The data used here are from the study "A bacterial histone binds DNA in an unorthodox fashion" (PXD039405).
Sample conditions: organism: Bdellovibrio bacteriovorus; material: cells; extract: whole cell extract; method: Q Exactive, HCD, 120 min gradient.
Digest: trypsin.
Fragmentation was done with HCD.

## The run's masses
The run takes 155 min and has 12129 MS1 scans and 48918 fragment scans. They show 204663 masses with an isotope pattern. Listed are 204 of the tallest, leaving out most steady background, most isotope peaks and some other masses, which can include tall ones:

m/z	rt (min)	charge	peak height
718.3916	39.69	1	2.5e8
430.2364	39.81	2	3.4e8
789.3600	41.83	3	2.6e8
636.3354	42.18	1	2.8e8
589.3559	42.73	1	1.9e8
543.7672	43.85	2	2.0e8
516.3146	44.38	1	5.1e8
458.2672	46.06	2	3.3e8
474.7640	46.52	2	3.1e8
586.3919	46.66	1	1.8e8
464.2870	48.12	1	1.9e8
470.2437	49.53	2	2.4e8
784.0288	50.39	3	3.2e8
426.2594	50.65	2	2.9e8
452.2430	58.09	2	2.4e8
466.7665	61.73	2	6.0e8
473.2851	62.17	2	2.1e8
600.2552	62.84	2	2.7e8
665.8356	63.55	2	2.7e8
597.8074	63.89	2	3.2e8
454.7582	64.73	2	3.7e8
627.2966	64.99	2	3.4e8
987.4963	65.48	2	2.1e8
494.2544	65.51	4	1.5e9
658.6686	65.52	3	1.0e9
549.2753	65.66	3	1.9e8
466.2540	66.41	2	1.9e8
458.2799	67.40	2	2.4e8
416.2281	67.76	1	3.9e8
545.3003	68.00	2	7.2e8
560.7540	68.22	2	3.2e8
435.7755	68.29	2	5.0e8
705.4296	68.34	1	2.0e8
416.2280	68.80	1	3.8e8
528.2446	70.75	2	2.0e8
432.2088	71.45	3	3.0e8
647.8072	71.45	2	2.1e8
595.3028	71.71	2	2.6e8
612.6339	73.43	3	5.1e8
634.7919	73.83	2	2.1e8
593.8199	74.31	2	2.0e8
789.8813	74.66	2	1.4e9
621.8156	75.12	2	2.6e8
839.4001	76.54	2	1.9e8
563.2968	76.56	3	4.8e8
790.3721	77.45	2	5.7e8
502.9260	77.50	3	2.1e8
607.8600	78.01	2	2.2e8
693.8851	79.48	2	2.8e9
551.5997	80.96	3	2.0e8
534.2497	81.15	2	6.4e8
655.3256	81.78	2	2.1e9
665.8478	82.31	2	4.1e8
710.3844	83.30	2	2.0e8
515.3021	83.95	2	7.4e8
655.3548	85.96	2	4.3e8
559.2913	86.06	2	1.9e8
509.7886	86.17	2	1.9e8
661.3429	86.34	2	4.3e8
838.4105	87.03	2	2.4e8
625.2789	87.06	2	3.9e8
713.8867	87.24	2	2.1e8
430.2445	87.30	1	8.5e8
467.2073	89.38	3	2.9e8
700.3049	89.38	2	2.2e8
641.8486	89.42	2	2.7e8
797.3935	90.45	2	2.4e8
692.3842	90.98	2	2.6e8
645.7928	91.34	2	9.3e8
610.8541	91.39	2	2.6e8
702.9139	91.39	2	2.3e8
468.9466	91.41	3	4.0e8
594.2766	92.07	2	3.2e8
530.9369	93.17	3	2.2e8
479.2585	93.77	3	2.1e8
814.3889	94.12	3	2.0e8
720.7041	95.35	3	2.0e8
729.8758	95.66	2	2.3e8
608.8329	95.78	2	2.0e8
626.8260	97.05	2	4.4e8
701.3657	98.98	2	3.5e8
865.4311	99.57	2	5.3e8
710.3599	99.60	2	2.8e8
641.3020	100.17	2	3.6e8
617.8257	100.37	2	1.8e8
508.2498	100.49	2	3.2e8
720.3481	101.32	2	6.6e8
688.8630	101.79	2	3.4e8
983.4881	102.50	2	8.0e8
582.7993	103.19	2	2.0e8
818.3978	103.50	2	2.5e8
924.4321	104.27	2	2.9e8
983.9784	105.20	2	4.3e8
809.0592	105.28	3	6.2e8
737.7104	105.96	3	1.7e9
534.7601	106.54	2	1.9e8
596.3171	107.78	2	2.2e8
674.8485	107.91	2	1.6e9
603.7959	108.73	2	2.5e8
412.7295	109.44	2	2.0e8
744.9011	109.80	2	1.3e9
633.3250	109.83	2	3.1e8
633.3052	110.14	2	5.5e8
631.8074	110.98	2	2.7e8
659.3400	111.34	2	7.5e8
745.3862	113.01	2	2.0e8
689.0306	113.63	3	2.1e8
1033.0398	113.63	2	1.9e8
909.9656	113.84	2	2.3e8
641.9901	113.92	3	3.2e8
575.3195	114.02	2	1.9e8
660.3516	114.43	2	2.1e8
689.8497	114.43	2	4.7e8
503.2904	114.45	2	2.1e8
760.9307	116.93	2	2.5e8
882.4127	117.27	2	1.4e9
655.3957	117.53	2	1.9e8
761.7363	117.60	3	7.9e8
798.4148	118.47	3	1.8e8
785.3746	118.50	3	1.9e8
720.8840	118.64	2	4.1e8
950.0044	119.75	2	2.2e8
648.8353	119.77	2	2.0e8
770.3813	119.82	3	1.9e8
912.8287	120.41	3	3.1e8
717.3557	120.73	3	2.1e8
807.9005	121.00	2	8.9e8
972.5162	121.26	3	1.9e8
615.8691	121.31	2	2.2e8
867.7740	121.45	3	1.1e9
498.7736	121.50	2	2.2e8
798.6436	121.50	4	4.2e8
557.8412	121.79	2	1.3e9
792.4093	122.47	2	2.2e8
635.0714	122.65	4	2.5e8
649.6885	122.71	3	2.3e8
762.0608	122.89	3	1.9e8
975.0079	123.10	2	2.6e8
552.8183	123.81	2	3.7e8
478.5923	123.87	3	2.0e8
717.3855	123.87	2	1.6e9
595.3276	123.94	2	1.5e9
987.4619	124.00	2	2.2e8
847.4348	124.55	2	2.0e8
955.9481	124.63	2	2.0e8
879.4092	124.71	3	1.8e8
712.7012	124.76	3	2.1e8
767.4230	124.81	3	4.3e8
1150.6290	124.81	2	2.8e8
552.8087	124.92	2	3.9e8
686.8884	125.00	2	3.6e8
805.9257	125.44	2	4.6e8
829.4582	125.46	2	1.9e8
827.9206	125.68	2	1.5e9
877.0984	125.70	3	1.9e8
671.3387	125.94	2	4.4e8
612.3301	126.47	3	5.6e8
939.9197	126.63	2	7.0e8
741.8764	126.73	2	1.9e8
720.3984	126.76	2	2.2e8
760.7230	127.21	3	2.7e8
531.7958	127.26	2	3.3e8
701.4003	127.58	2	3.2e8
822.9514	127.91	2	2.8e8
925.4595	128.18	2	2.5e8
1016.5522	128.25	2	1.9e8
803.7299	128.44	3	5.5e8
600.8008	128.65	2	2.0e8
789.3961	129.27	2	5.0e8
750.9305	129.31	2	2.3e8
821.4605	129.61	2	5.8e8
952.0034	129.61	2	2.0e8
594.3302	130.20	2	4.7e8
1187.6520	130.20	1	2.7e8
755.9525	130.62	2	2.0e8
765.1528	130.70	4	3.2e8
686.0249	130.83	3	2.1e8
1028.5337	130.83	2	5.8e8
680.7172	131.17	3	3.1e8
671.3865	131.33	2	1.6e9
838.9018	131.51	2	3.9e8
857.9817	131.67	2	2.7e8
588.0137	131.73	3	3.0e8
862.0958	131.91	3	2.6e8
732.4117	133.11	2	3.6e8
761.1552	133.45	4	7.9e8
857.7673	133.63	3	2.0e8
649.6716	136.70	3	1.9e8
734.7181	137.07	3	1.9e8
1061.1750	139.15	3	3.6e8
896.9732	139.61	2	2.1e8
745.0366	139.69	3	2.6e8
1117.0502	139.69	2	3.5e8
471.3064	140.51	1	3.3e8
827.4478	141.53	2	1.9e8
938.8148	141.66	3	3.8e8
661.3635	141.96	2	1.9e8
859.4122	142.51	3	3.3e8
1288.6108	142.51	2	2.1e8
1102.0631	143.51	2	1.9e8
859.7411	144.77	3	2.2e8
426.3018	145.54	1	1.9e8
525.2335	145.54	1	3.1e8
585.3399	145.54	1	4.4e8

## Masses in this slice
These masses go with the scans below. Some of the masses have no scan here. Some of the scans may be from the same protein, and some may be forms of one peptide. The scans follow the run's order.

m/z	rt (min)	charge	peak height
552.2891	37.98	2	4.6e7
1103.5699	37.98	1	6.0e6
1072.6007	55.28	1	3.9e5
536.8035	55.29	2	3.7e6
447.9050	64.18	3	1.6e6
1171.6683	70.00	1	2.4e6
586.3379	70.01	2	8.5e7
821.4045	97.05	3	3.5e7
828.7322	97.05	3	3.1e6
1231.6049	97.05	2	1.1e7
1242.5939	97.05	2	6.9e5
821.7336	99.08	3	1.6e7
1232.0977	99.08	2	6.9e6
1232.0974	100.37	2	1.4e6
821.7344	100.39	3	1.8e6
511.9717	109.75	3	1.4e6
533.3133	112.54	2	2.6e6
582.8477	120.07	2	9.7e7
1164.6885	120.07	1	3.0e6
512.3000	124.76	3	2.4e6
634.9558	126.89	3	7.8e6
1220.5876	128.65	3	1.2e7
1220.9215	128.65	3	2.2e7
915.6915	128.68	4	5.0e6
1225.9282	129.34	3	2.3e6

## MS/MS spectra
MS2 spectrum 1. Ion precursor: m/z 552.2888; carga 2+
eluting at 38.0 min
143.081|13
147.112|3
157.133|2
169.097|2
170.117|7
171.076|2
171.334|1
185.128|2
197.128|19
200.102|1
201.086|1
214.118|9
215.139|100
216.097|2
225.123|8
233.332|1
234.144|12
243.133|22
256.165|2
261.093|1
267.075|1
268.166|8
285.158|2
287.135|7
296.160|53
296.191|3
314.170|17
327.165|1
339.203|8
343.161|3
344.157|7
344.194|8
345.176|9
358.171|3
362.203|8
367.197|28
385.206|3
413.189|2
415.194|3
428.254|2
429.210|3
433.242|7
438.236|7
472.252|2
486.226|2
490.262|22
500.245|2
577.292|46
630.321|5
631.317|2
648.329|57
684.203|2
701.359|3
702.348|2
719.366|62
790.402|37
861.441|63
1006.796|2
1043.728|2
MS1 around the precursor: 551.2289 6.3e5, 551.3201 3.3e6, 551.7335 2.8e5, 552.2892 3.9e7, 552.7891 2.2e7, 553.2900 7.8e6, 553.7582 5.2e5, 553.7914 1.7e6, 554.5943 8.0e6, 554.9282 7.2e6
Matched peaks: 147.11 y1, 234.14 y2, 362.20 y3, 433.24 y4, 490.26 y5, 577.29 y6, 648.33 y7, 719.37 y8, 790.40 y9, 861.44 y10, 243.13 b2, 314.17 b3, 385.21 b4, 344.19 y3-H2O, 345.18 y3-NH3, 472.25 y5-H2O, 630.32 y7-H2O, 701.36 y8-H2O, 225.12 b2-H2O, 296.16 b3-H2O, 367.20 b4-H2O, 438.24 b5-H2O, 215.14 a2, 143.08 internal AA, 157.13 internal IA-CO, 185.13 internal IA, 200.10 internal AQ, 214.12 internal AAA, 216.10 internal QS, 256.17 internal IAA, 285.16 internal AAAA, 287.14 internal AQS, 344.16 internal SGAQ
Top candidate: EIAAAASGAQSK
Confidence in the match: 0.99
Protein: Putative methyl accepting chemotaxis protein (Bd1340, Q6MNB9)

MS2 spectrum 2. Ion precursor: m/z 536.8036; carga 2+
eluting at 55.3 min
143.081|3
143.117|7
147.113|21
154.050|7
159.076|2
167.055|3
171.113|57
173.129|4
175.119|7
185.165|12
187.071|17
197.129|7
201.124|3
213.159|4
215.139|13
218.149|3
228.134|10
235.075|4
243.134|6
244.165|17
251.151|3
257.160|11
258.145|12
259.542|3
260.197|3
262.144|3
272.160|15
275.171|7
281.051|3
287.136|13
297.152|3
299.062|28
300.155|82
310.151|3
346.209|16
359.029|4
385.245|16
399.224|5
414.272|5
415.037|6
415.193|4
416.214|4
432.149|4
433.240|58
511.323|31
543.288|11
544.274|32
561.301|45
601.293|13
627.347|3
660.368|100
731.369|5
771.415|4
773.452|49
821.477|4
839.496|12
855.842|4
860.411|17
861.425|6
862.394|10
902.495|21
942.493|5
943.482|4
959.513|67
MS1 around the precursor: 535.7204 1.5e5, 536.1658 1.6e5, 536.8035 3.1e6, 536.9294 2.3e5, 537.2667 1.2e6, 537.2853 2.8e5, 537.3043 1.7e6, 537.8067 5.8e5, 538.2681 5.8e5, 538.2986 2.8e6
Matched peaks: 147.11 y1, 275.17 y2, 346.21 y3, 433.24 y4, 561.30 y5, 660.37 y6, 773.45 y7, 902.50 y8, 959.51 y9, 171.11 b2, 300.16 b3, 257.16 y2-H2O, 258.15 y2-NH3, 416.21 y4-NH3, 543.29 y5-H2O, 544.27 y5-NH3, 942.49 y9-NH3, 143.12 a2, 272.16 a3, 159.08 internal SA, 185.17 internal IV-CO, 187.07 internal GE, 213.16 internal IV, 215.14 internal EI-CO, 228.13 internal VQ, 243.13 internal EI, 287.14 internal QSA, 399.22 internal GEIV, 415.19 internal QSAQ
Top candidate: LGEIVQSAQK
Confidence in the match: 0.99
Protein: Putative methyl accepting chemotaxis protein (Bd1340, Q6MNB9)

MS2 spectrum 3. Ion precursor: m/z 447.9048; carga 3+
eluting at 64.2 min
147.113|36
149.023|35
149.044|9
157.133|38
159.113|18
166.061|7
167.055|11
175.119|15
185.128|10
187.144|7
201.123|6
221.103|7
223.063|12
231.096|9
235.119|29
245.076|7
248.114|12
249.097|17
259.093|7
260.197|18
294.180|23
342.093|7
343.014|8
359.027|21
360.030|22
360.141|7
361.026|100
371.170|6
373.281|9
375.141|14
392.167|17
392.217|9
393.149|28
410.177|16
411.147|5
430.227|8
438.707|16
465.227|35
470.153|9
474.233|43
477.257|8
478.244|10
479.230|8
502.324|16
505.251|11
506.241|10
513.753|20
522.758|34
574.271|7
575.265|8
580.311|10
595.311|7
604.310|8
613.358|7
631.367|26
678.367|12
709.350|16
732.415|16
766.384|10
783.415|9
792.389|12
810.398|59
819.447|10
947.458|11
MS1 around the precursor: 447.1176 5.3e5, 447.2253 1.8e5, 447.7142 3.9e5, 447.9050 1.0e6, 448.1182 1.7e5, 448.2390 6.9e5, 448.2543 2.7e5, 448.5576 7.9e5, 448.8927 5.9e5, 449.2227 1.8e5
Matched peaks: 147.11 y1, 260.20 y2, 373.28 y3, 187.14 y3^2, 502.32 y4, 631.37 y5, 732.42 y6, 819.45 y7, 410.18 b4, 613.36 y5-H2O, 248.11 b2-H2O, 249.10 b2-NH3, 392.17 b4-H2O, 393.15 b4-NH3, 505.25 b5-H2O, 506.24 b5-NH3, 360.14 internal TEE
Top candidate: QHSGLSTEELLK
Confidence in the match: 0.99
Protein: MFS transporter (Bd2185, Q6ML38)
Probable second peptide in the scan: ALDPHTELYER (3+), giving 175.12 y1, 185.13 b2, 580.31 y4, 709.35 y5, 810.40 y6, 947.46 y7

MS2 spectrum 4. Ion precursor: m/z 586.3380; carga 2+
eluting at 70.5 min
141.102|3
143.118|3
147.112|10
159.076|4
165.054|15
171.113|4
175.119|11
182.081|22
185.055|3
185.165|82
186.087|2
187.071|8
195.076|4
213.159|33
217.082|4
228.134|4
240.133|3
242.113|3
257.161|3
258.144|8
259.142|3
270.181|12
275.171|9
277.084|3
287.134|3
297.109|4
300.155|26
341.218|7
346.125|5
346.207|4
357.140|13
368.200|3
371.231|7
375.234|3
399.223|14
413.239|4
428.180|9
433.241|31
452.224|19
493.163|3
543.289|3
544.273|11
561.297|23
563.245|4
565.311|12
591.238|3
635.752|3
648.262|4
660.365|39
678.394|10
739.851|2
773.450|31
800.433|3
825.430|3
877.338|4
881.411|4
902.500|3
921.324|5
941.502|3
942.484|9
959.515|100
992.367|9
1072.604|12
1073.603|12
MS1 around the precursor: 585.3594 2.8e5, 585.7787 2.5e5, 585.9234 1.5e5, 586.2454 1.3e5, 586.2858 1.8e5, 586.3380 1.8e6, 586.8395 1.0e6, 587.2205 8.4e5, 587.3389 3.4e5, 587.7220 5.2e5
Compared with scan 2, the neutral mass is about 99.07 Da heavier. Recurring here: that scan's y2, y3, y4, y5, y6, y7, y8 and y9. Moved by the same mass: that scan's b2 to 270.18 (b3 here), b3 to 399.22 (b4 here).
Matched peaks: 147.11 y1, 275.17 y2, 346.21 y3, 433.24 y4, 561.30 y5, 660.37 y6, 773.45 y7, 902.50 y8, 959.52 y9, 1072.60 y10, 213.16 b2, 270.18 b3, 399.22 b4, 257.16 y2-H2O, 258.14 y2-NH3, 543.29 y5-H2O, 544.27 y5-NH3, 941.50 y9-H2O, 942.48 y9-NH3, 185.17 a2, 371.23 a4, 143.12 internal LG-CO, 159.08 internal SA, 171.11 internal LG, 187.07 internal GE, 228.13 internal VQ, 287.13 internal QSA, 300.16 internal LGE, 341.22 internal IVQ, 413.24 internal LGEI, 1073.60 y10 M+1
Top candidate: VLGEIVQSAQK
Confidence in the match: 0.99
Protein: Putative methyl accepting chemotaxis protein (Bd1340, Q6MNB9)

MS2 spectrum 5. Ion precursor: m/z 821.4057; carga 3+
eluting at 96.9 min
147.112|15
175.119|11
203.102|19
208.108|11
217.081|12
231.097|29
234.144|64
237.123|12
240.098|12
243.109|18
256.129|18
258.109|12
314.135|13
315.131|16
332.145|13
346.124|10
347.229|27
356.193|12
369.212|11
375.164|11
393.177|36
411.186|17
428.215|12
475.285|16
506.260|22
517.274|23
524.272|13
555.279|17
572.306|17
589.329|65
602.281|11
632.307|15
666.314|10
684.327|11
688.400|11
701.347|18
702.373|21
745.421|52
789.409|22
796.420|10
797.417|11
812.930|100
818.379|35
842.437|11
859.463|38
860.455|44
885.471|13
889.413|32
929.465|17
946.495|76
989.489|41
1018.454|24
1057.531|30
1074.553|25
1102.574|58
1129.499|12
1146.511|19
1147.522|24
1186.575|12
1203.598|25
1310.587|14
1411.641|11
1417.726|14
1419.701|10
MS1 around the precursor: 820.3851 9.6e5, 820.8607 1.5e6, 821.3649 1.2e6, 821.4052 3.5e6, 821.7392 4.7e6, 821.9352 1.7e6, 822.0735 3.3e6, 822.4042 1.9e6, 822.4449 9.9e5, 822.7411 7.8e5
Matched peaks: 147.11 y1, 234.14 y2, 347.23 y3, 475.29 y4, 589.33 y5, 688.40 y6, 745.42 y7, 859.46 y8, 946.50 y9, 1074.55 y10, 1203.60 y11, 572.31 b6, 701.35 b7, 885.47 b9, 842.44 y8-NH3, 929.47 y9-NH3, 1057.53 y10-NH3, 1186.58 y11-NH3, 256.13 b3-H2O, 369.21 b4-H2O, 555.28 b6-NH3, 684.33 b7-NH3, 796.42 b8-H2O, 217.08 internal SE, 240.10 internal EQ-H2O, 243.11 internal NQ, 258.11 internal EQ, 315.13 internal NAE, 346.12 internal SEE, 356.19 internal NQI
Top candidate: VSSLNAEIASASEEQSNGVNQISK
Confidence in the match: 0.99
Protein: Putative methyl accepting chemotaxis protein (Bd1340, Q6MNB9)
Probable second peptide in the scan: QPTTIIEASPLTESR (2+), giving 175.12 y1, 428.22 b4, 702.37 y6, 789.41 y7, 989.49 y9, 1102.57 y10

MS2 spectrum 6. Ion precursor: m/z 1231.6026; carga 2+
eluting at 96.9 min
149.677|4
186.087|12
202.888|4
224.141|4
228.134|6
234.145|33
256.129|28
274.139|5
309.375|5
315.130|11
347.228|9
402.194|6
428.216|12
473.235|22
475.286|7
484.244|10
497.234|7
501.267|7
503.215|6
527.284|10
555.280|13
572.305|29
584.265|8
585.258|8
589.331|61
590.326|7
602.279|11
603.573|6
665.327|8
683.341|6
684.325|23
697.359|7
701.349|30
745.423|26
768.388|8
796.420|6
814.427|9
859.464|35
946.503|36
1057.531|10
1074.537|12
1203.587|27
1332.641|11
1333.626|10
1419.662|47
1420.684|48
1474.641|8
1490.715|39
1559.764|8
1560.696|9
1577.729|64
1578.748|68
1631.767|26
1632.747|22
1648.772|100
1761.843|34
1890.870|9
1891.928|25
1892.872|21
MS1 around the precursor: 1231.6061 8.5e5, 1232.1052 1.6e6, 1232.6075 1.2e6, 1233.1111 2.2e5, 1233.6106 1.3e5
The same neutral mass as scan 5, at another charge and at about the same time. The peaks in common include scan 5's y3, y4, y5, y7, y8, y9, y10 and y11.
Matched peaks: 234.15 y2, 347.23 y3, 475.29 y4, 589.33 y5, 745.42 y7, 859.46 y8, 946.50 y9, 1074.54 y10, 1203.59 y11, 1332.64 y12, 1419.66 y13, 1490.72 y14, 1577.73 y15, 1648.77 y16, 1761.84 y17, 1890.87 y18, 274.14 b3, 501.27 b5, 572.31 b6, 701.35 b7, 814.43 b8, 1057.53 y10-NH3, 1560.70 y15-NH3, 1631.77 y16-NH3, 256.13 b3-H2O, 484.24 b5-NH3, 555.28 b6-NH3, 683.34 b7-H2O, 684.33 b7-NH3, 796.42 b8-H2O, 186.09 internal NA, 228.13 internal LN, 315.13 internal NAE, 428.22 internal LNAE
Top candidate: VSSLNAEIASASEEQSNGVNQISK
Confidence in the match: 0.99
Protein: Putative methyl accepting chemotaxis protein (Bd1340, Q6MNB9)

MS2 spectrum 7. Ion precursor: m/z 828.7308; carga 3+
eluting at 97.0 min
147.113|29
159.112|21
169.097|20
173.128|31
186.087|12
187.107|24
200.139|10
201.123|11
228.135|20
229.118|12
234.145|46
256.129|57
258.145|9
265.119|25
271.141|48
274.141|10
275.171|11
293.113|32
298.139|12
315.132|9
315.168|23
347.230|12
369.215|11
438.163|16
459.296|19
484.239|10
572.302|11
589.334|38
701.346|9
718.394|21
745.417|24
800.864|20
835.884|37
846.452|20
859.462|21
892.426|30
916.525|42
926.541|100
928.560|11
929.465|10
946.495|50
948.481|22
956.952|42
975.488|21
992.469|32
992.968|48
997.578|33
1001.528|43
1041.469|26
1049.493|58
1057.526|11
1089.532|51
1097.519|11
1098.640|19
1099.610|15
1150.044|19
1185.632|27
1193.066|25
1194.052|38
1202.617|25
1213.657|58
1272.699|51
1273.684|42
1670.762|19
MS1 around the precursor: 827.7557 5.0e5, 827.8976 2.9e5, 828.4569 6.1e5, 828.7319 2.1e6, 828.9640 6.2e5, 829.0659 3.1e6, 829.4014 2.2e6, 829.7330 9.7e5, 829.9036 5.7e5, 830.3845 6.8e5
Against scan 5, the neutral mass is about 21.98 Da heavier. Shared peaks include that scan's b7, y1, y2, y3, y5, y7, y8 and y9.
Matched peaks: 147.11 y1, 234.15 y2, 347.23 y3, 589.33 y5, 745.42 y7, 859.46 y8, 946.50 y9, 1670.76 y16, 835.88 y16^2, 892.43 y17^2, 956.95 y18^2, 992.47 y19^2, 1049.49 y20^2, 1193.07 y23^2, 187.11 b2, 274.14 b3, 572.30 b6, 701.35 b7, 929.47 y9-NH3, 1057.53 y10-NH3, 1097.52 y21-NH3^2, 169.10 b2-H2O, 256.13 b3-H2O, 369.22 b4-H2O, 484.24 b5-NH3, 159.11 a2, 271.14 internal NGV, 315.13 internal NAE, 315.17 internal SLN, 992.97 y19^2 M+1
Top candidate: VSSLNAEIASASEEQSNGVNQISK and a sodium ion in place of a proton (+21.982 Da), position not fixed by the fragments
Confidence in the match: 0.90
Protein: Putative methyl accepting chemotaxis protein (Bd1340, Q6MNB9)

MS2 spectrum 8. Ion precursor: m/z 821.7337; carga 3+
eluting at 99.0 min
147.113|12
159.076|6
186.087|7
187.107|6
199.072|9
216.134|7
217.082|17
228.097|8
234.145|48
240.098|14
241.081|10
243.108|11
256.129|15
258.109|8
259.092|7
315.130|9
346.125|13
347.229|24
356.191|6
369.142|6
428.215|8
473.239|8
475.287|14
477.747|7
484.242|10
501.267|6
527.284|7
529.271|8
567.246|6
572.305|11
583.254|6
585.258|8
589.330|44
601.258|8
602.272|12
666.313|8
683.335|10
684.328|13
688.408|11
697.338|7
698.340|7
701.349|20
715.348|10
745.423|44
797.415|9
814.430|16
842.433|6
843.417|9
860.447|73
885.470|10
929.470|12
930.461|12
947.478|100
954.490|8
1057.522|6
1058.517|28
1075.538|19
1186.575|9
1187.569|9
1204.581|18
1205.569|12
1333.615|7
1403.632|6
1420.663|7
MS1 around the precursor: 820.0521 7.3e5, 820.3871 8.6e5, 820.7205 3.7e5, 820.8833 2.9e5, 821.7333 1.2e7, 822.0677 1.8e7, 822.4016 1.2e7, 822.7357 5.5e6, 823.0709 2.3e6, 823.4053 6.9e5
Against scan 5, this peptide measures about 0.98 Da heavier. The peaks in common include scan 5's b7, b9, y1, y2, y3, y4, y5 and y7. Moved by the same mass: scan 5's y8 to 860.45, y9 to 947.48, y10 to 1075.54, y11 to 1204.58.
Matched peaks: 147.11 y1, 234.15 y2, 347.23 y3, 475.29 y4, 589.33 y5, 745.42 y7, 860.45 y8, 947.48 y9, 1075.54 y10, 1204.58 y11, 1333.62 y12, 1420.66 y13, 187.11 b2, 501.27 b5, 572.31 b6, 701.35 b7, 814.43 b8, 885.47 b9, 216.13 y2-H2O, 842.43 y8-H2O, 843.42 y8-NH3, 929.47 y9-H2O, 930.46 y9-NH3, 1057.52 y10-H2O, 1058.52 y10-NH3, 529.27 y10-H2O^2, 1186.58 y11-H2O, 1403.63 y13-NH3, 256.13 b3-H2O, 484.24 b5-NH3, 683.34 b7-H2O, 954.49 b10-H2O, 159.08 internal AS, 186.09 internal NA, 199.07 internal SE-H2O, 217.08 internal SE, 240.10 internal EQ-H2O, 241.08 internal EE-H2O, 243.11 internal NQ, 258.11 internal EQ, 259.09 internal EE, 315.13 internal NAE, 346.13 internal SEE, 356.19 internal NQI, 428.22 internal LNAE, 1187.57 y11-H2O M+1
Top candidate: VSSLNAEIASASEEQSN(deam)GVNQISK
Confidence in the match: 0.99
Protein: Putative methyl accepting chemotaxis protein (Bd1340, Q6MNB9)

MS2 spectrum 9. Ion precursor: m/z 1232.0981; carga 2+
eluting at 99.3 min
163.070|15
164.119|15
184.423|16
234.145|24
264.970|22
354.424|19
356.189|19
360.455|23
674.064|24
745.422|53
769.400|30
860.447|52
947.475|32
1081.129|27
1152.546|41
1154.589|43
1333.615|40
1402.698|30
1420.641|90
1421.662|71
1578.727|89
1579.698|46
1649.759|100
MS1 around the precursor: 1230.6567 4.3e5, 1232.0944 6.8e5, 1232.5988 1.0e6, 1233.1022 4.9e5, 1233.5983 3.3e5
The same neutral mass as scan 8, at another charge and at about the same time. Recurring here: that scan's y2, y7, y8, y9, y12 and y13.
Matched peaks: 234.15 y2, 745.42 y7, 860.45 y8, 947.48 y9, 1333.62 y12, 1420.64 y13, 1578.73 y15, 1649.76 y16
Top candidate: VSSLNAEIASASEEQSN(deam)GVNQISK
Confidence in the match: 0.90
Protein: Putative methyl accepting chemotaxis protein (Bd1340, Q6MNB9)

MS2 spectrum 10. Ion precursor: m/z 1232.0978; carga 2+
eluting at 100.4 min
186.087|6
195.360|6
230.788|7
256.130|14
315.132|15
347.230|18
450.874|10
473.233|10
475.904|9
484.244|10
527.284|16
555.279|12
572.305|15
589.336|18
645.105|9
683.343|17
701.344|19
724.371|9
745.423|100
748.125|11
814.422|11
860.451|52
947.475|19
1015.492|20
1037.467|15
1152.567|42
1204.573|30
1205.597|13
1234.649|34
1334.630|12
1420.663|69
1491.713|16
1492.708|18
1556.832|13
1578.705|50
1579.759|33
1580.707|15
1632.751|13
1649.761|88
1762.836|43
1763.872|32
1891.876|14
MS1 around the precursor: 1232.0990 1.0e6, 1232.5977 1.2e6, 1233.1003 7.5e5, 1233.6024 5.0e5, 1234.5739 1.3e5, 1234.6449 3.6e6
The same precursor as scan 9. Shared peaks include scan 9's y7, y8, y9, y13, y15 and y16.
Matched peaks: 347.23 y3, 589.34 y5, 745.42 y7, 860.45 y8, 947.48 y9, 1204.57 y11, 1420.66 y13, 1491.71 y14, 1578.71 y15, 1649.76 y16, 1762.84 y17, 1891.88 y18, 572.31 b6, 701.34 b7, 814.42 b8, 1632.75 y16-NH3, 256.13 b3-H2O, 484.24 b5-NH3, 555.28 b6-NH3, 683.34 b7-H2O, 186.09 internal NA, 315.13 internal NAE, 1492.71 y14 M+1
Top candidate: VSSLNAEIASASEEQSN(deam)GVNQISK
Confidence in the match: 0.99
Protein: Putative methyl accepting chemotaxis protein (Bd1340, Q6MNB9)

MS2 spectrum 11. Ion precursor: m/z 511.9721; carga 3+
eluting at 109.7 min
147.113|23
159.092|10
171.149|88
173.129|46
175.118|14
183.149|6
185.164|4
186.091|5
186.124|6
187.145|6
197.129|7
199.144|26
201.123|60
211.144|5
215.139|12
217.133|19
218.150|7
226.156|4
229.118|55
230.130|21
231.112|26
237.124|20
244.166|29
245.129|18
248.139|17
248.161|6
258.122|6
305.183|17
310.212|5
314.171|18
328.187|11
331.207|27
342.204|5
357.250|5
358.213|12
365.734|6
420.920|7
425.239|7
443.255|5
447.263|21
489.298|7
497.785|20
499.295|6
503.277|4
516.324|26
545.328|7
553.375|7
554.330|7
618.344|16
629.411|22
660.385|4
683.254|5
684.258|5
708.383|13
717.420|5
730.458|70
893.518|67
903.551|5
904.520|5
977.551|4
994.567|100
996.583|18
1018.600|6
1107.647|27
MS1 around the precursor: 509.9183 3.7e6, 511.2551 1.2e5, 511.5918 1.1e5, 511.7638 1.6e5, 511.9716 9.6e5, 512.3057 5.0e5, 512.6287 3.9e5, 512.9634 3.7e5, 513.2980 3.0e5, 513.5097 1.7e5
Matched peaks: 175.12 y1, 331.21 y3, 516.32 y4, 629.41 y5, 730.46 y6, 365.73 y6^2, 893.52 y7, 447.26 y7^2, 994.57 y8, 497.79 y8^2, 1107.65 y9, 554.33 y9^2, 199.14 b2, 314.17 b3, 499.30 y4-NH3, 977.55 y8-NH3, 545.33 y9-H2O^2, 171.15 a2, 187.15 internal LT-CO, 197.13 internal LT-H2O, 201.12 internal DL-CO, 215.14 internal LT, 229.12 internal DL, 328.19 internal VDL, 342.20 internal DLL
Top candidate: VVDLLTYTIK(cam)GVR
Confidence in the match: 0.75
Protein: Putative methyl accepting chemotaxis protein (Bd1340, Q6MNB9), if the peptide is right

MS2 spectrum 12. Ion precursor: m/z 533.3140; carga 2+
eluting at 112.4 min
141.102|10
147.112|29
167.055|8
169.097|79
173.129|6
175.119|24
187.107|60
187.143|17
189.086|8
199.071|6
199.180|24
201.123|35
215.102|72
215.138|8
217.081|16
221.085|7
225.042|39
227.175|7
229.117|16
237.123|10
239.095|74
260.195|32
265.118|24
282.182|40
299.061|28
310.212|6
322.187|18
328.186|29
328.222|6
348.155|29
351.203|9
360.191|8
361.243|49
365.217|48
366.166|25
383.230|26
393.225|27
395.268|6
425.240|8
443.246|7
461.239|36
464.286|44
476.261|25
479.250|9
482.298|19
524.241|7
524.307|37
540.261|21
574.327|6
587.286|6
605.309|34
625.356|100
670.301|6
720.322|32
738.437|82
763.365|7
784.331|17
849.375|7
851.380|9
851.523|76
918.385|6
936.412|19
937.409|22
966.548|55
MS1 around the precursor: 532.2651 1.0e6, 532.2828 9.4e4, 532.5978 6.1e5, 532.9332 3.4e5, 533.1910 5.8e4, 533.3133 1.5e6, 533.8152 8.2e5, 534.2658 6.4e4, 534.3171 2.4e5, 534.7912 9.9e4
Matched peaks: 147.11 y1, 260.20 y2, 361.24 y3, 524.31 y4, 625.36 y5, 738.44 y6, 851.52 y7, 966.55 y8, 215.10 b2, 328.19 b3, 187.11 a2, 310.21 internal LLT-H2O, 328.22 internal LLT, 348.16 internal TYT-H2O, 366.17 internal TYT, 443.25 internal DLLT, 479.25 internal LTYT
Top candidate: VDLLTYTIK
Confidence in the match: 0.99
Protein: Putative methyl accepting chemotaxis protein (Bd1340, Q6MNB9)

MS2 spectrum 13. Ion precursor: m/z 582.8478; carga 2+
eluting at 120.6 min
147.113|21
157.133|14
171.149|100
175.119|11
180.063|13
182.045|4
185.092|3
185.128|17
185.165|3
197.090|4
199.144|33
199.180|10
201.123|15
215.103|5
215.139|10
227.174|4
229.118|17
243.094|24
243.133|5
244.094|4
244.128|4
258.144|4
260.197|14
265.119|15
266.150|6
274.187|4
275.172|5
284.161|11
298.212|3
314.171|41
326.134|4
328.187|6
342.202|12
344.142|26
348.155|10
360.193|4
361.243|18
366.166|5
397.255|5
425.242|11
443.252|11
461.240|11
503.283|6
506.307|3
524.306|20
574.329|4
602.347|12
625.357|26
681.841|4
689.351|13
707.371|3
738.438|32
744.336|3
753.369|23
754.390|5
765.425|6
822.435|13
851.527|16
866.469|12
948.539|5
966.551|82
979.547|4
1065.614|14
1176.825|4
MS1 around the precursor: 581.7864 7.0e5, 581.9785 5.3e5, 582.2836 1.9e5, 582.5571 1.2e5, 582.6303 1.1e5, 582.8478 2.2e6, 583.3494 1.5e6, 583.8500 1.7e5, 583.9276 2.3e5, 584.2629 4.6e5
Compared with scan 12, the neutral mass is about 99.07 Da heavier. Recurring here: that scan's y1, y2, y3, y4, y5, y6, y7 and y8. Moved by the same mass: scan 12's b2 to 314.17 (b3 here).
Matched peaks: 147.11 y1, 260.20 y2, 361.24 y3, 524.31 y4, 625.36 y5, 738.44 y6, 851.53 y7, 966.55 y8, 1065.61 y9, 199.14 b2, 314.17 b3, 948.54 y8-H2O, 171.15 a2, 574.33 precursor-NH3^2, 199.18 internal LL-CO, 201.12 internal DL-CO, 215.10 internal VD, 215.14 internal LT, 227.17 internal LL, 229.12 internal DL, 265.12 internal TY, 328.19 internal VDL, 342.20 internal DLL, 348.16 internal TYT-H2O, 366.17 internal TYT, 443.25 internal DLLT
Top candidate: VVDLLTYTIK
Confidence in the match: 0.99
Protein: Putative methyl accepting chemotaxis protein (Bd1340, Q6MNB9)

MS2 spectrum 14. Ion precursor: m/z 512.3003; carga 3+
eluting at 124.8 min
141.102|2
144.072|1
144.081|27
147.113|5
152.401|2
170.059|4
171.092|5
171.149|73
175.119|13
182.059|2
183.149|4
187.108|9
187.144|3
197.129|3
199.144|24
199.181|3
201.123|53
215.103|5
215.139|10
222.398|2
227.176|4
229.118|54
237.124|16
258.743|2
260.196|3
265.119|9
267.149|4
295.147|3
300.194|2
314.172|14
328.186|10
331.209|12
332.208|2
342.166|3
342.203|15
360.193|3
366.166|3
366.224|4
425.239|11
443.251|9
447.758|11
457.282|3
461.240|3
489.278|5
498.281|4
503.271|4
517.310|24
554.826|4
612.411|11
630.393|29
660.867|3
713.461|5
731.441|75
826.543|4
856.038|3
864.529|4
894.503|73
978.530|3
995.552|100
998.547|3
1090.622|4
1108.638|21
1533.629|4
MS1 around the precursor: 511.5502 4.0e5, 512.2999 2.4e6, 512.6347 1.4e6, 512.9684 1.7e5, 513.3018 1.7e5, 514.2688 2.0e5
Relative to scan 13, this peptide measures about 370.20 Da heavier. The peaks in common include scan 13's b2 and b3. Moved by the same mass: scan 13's y1 to 517.31 (y4 here), y2 to 630.39 (y5 here), y3 to 731.44 (y6 here), y4 to 894.50 (y7 here), y5 to 995.55 (y8 here).
Matched peaks: 175.12 y1, 331.21 y3, 517.31 y4, 630.39 y5, 731.44 y6, 366.22 y6^2, 894.50 y7, 447.76 y7^2, 995.55 y8, 498.28 y8^2, 1108.64 y9, 554.83 y9^2, 199.14 b2, 314.17 b3, 978.53 y8-NH3, 489.28 y8-H2O^2, 1090.62 y9-H2O, 171.15 a2, 187.11 internal VD-CO, 187.14 internal LT-CO, 197.13 internal LT-H2O, 199.18 internal LL-CO, 201.12 internal DL-CO, 215.10 internal VD, 215.14 internal LT, 227.18 internal LL, 229.12 internal DL, 237.12 internal TY-CO, 265.12 internal TY, 300.19 internal IK(cm), 328.19 internal VDL, 342.20 internal DLL, 366.17 internal TYT, 443.25 internal DLLT
Top candidate: VVDLLTYTIK(cm)GVR
Confidence in the match: 0.75
Protein: Putative methyl accepting chemotaxis protein (Bd1340, Q6MNB9), if the peptide is right

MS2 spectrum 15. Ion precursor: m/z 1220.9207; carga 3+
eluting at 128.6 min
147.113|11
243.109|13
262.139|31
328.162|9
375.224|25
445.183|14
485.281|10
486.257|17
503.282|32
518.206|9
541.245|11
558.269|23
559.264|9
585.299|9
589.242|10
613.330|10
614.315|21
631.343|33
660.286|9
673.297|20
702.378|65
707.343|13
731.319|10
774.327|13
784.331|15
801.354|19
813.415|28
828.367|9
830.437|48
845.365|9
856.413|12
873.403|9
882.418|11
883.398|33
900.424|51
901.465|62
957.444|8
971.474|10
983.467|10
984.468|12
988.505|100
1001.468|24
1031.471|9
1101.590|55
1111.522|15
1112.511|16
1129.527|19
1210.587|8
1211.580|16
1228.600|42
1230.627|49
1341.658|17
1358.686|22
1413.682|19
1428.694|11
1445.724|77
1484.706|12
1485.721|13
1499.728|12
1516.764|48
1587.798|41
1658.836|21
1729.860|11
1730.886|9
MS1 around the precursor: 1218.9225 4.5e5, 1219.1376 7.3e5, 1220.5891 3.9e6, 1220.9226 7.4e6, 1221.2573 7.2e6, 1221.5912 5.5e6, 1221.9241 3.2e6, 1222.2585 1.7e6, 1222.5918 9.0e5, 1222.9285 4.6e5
Matched peaks: 147.11 y1, 262.14 y2, 375.22 y3, 503.28 y4, 631.34 y5, 702.38 y6, 830.44 y7, 901.47 y8, 988.51 y9, 1101.59 y10, 1230.63 y11, 1358.69 y12, 1445.72 y13, 1516.76 y14, 1587.80 y15, 1658.84 y16, 1729.86 y17, 445.18 b4, 558.27 b5, 673.30 b6, 801.35 b7, 900.42 b8, 1001.47 b9, 1129.53 b10, 1228.60 b11, 1413.68 b13, 1484.71 b14, 486.26 y4-NH3, 613.33 y5-H2O, 614.32 y5-NH3, 813.42 y7-NH3, 971.47 y9-NH3, 1341.66 y12-NH3, 1428.69 y13-NH3, 1499.73 y14-NH3, 1485.72 y29-NH3^2, 541.25 b5-NH3, 784.33 b7-NH3, 882.42 b8-H2O, 883.40 b8-NH3, 983.47 b9-H2O, 1111.52 b10-H2O, 1112.51 b10-NH3, 1210.59 b11-H2O, 1211.58 b11-NH3, 243.11 internal NQ, 328.16 internal QAQ, 984.47 b9-H2O M+1
Top candidate: AMNQLDQVTQVNAATSEEAAAASQELSAQAQQLDK at M+1
Confidence in the match: 0.99
Protein: Putative methyl accepting chemotaxis protein (Bd1340, Q6MNB9)

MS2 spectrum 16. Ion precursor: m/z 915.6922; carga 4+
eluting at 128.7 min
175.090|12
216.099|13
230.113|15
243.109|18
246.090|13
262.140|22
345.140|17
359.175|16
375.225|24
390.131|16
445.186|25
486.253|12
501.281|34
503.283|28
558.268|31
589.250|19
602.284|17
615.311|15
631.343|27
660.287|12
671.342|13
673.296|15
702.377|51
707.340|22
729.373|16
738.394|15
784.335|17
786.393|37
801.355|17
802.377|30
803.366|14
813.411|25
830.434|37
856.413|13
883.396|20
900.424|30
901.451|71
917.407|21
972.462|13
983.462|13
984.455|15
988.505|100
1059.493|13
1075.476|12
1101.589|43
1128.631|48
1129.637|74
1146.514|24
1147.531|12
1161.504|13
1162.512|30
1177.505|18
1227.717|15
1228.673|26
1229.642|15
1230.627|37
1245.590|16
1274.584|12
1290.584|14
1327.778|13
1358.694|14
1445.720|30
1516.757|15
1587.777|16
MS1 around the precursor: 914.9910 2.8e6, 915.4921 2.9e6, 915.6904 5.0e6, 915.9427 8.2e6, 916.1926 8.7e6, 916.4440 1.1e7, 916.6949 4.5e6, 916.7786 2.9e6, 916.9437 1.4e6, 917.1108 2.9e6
Matched peaks: 262.14 y2, 375.23 y3, 503.28 y4, 631.34 y5, 702.38 y6, 830.43 y7, 988.51 y9, 1101.59 y10, 1230.63 y11, 1358.69 y12, 1445.72 y13, 1516.76 y14, 445.19 b4, 558.27 b5, 673.30 b6, 801.36 b7, 900.42 b8, 486.25 y4-NH3, 813.41 y7-NH3, 784.34 b7-NH3, 883.40 b8-NH3, 983.46 b9-H2O, 175.09 a2, 216.10 internal SQ, 230.11 internal TQ, 243.11 internal NQ, 246.09 internal MN, 345.14 internal SQE
Top candidate: AMNQLDQVTQVNAATSEEAAAASQELSAQAQQLDK
Confidence in the match: 0.99
Protein: Putative methyl accepting chemotaxis protein (Bd1340, Q6MNB9)

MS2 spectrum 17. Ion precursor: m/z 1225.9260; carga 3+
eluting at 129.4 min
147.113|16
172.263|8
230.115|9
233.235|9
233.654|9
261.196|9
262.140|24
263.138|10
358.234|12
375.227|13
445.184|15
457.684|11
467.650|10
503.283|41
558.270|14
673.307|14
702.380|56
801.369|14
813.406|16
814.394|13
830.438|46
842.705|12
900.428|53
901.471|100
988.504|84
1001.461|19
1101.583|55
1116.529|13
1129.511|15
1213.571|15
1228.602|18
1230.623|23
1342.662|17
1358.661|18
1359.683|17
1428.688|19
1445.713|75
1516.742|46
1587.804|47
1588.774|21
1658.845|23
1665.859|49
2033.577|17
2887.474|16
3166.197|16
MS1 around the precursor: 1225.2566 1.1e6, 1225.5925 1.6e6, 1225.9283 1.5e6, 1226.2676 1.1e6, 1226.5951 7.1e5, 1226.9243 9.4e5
Relative to scan 16, this peptide measures about 16.02 Da heavier. Recurring here: scan 16's y4, y6, y7, y9, y10, y11, y13 and y14.
Matched peaks: 147.11 y1, 262.14 y2, 375.23 y3, 503.28 y4, 702.38 y6, 830.44 y7, 901.47 y8, 988.50 y9, 1101.58 y10, 1230.62 y11, 1445.71 y13, 1516.74 y14, 1587.80 y15, 1658.85 y16, 1358.66 b12, 813.41 y7-NH3, 1428.69 y13-NH3, 230.12 internal TQ
Top candidate: AM(ox)NQLDQVTQVNAATSEEAAAASQELSAQAQQLDK
Confidence in the match: 0.90
Protein: Putative methyl accepting chemotaxis protein (Bd1340, Q6MNB9)

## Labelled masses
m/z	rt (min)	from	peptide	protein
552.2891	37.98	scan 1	EIAAAASGAQSK	Putative methyl accepting chemotaxis protein (Q6MNB9)
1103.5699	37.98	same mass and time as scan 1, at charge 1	EIAAAASGAQSK	Putative methyl accepting chemotaxis protein (Q6MNB9)
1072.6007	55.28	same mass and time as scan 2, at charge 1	LGEIVQSAQK	Putative methyl accepting chemotaxis protein (Q6MNB9)
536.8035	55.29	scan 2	LGEIVQSAQK	Putative methyl accepting chemotaxis protein (Q6MNB9)
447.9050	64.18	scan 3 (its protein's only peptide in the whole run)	QHSGLSTEELLK	MFS transporter (Q6ML38) (rests on one peptide)
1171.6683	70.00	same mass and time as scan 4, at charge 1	VLGEIVQSAQK	Putative methyl accepting chemotaxis protein (Q6MNB9)
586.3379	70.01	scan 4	VLGEIVQSAQK	Putative methyl accepting chemotaxis protein (Q6MNB9)
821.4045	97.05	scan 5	VSSLNAEIASASEEQSNGVNQISK	Putative methyl accepting chemotaxis protein (Q6MNB9)
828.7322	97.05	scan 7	VSSLNAEIASASEEQSNGVNQISK, carrying a sodium ion in place of a proton (+21.982 Da) at an undetermined site	Putative methyl accepting chemotaxis protein (Q6MNB9)
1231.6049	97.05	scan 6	VSSLNAEIASASEEQSNGVNQISK	Putative methyl accepting chemotaxis protein (Q6MNB9)
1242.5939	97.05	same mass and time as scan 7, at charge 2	VSSLNAEIASASEEQSNGVNQISK, carrying a sodium ion in place of a proton (+21.982 Da) at an undetermined site	Putative methyl accepting chemotaxis protein (Q6MNB9)
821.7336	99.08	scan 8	VSSLNAEIASASEEQSN(deam)GVNQISK	Putative methyl accepting chemotaxis protein (Q6MNB9)
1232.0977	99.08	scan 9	VSSLNAEIASASEEQSN(deam)GVNQISK	Putative methyl accepting chemotaxis protein (Q6MNB9)
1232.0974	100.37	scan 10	VSSLNAEIASASEEQSN(deam)GVNQISK	Putative methyl accepting chemotaxis protein (Q6MNB9)
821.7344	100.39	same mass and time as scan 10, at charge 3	VSSLNAEIASASEEQSN(deam)GVNQISK	Putative methyl accepting chemotaxis protein (Q6MNB9)
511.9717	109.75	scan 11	VVDLLTYTIK(cam)GVR (uncertain)	Putative methyl accepting chemotaxis protein (Q6MNB9), if the peptide is right
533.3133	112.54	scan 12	VDLLTYTIK	Putative methyl accepting chemotaxis protein (Q6MNB9)
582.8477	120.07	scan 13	VVDLLTYTIK	Putative methyl accepting chemotaxis protein (Q6MNB9)
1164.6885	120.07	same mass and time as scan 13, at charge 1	VVDLLTYTIK	Putative methyl accepting chemotaxis protein (Q6MNB9)
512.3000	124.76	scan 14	VVDLLTYTIK(cm)GVR (uncertain)	Putative methyl accepting chemotaxis protein (Q6MNB9), if the peptide is right
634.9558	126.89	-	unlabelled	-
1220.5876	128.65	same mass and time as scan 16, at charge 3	AMNQLDQVTQVNAATSEEAAAASQELSAQAQQLDK	Putative methyl accepting chemotaxis protein (Q6MNB9)
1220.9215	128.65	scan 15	AMNQLDQVTQVNAATSEEAAAASQELSAQAQQLDK at M+1	Putative methyl accepting chemotaxis protein (Q6MNB9)
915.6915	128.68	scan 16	AMNQLDQVTQVNAATSEEAAAASQELSAQAQQLDK	Putative methyl accepting chemotaxis protein (Q6MNB9)
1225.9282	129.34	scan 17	AM(ox)NQLDQVTQVNAATSEEAAAASQELSAQAQQLDK	Putative methyl accepting chemotaxis protein (Q6MNB9)

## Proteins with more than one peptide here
- Scans 1, 2, 4, 5, 6, 7, 8, 9, 10, 12, 13, 15, 16 and 17: 7 peptides of Putative methyl accepting chemotaxis protein (Bd1340, Q6MNB9). These scans cover residues 394-473 and 478-489 of its 531 residues. Scans 11 and 14 may belong here too.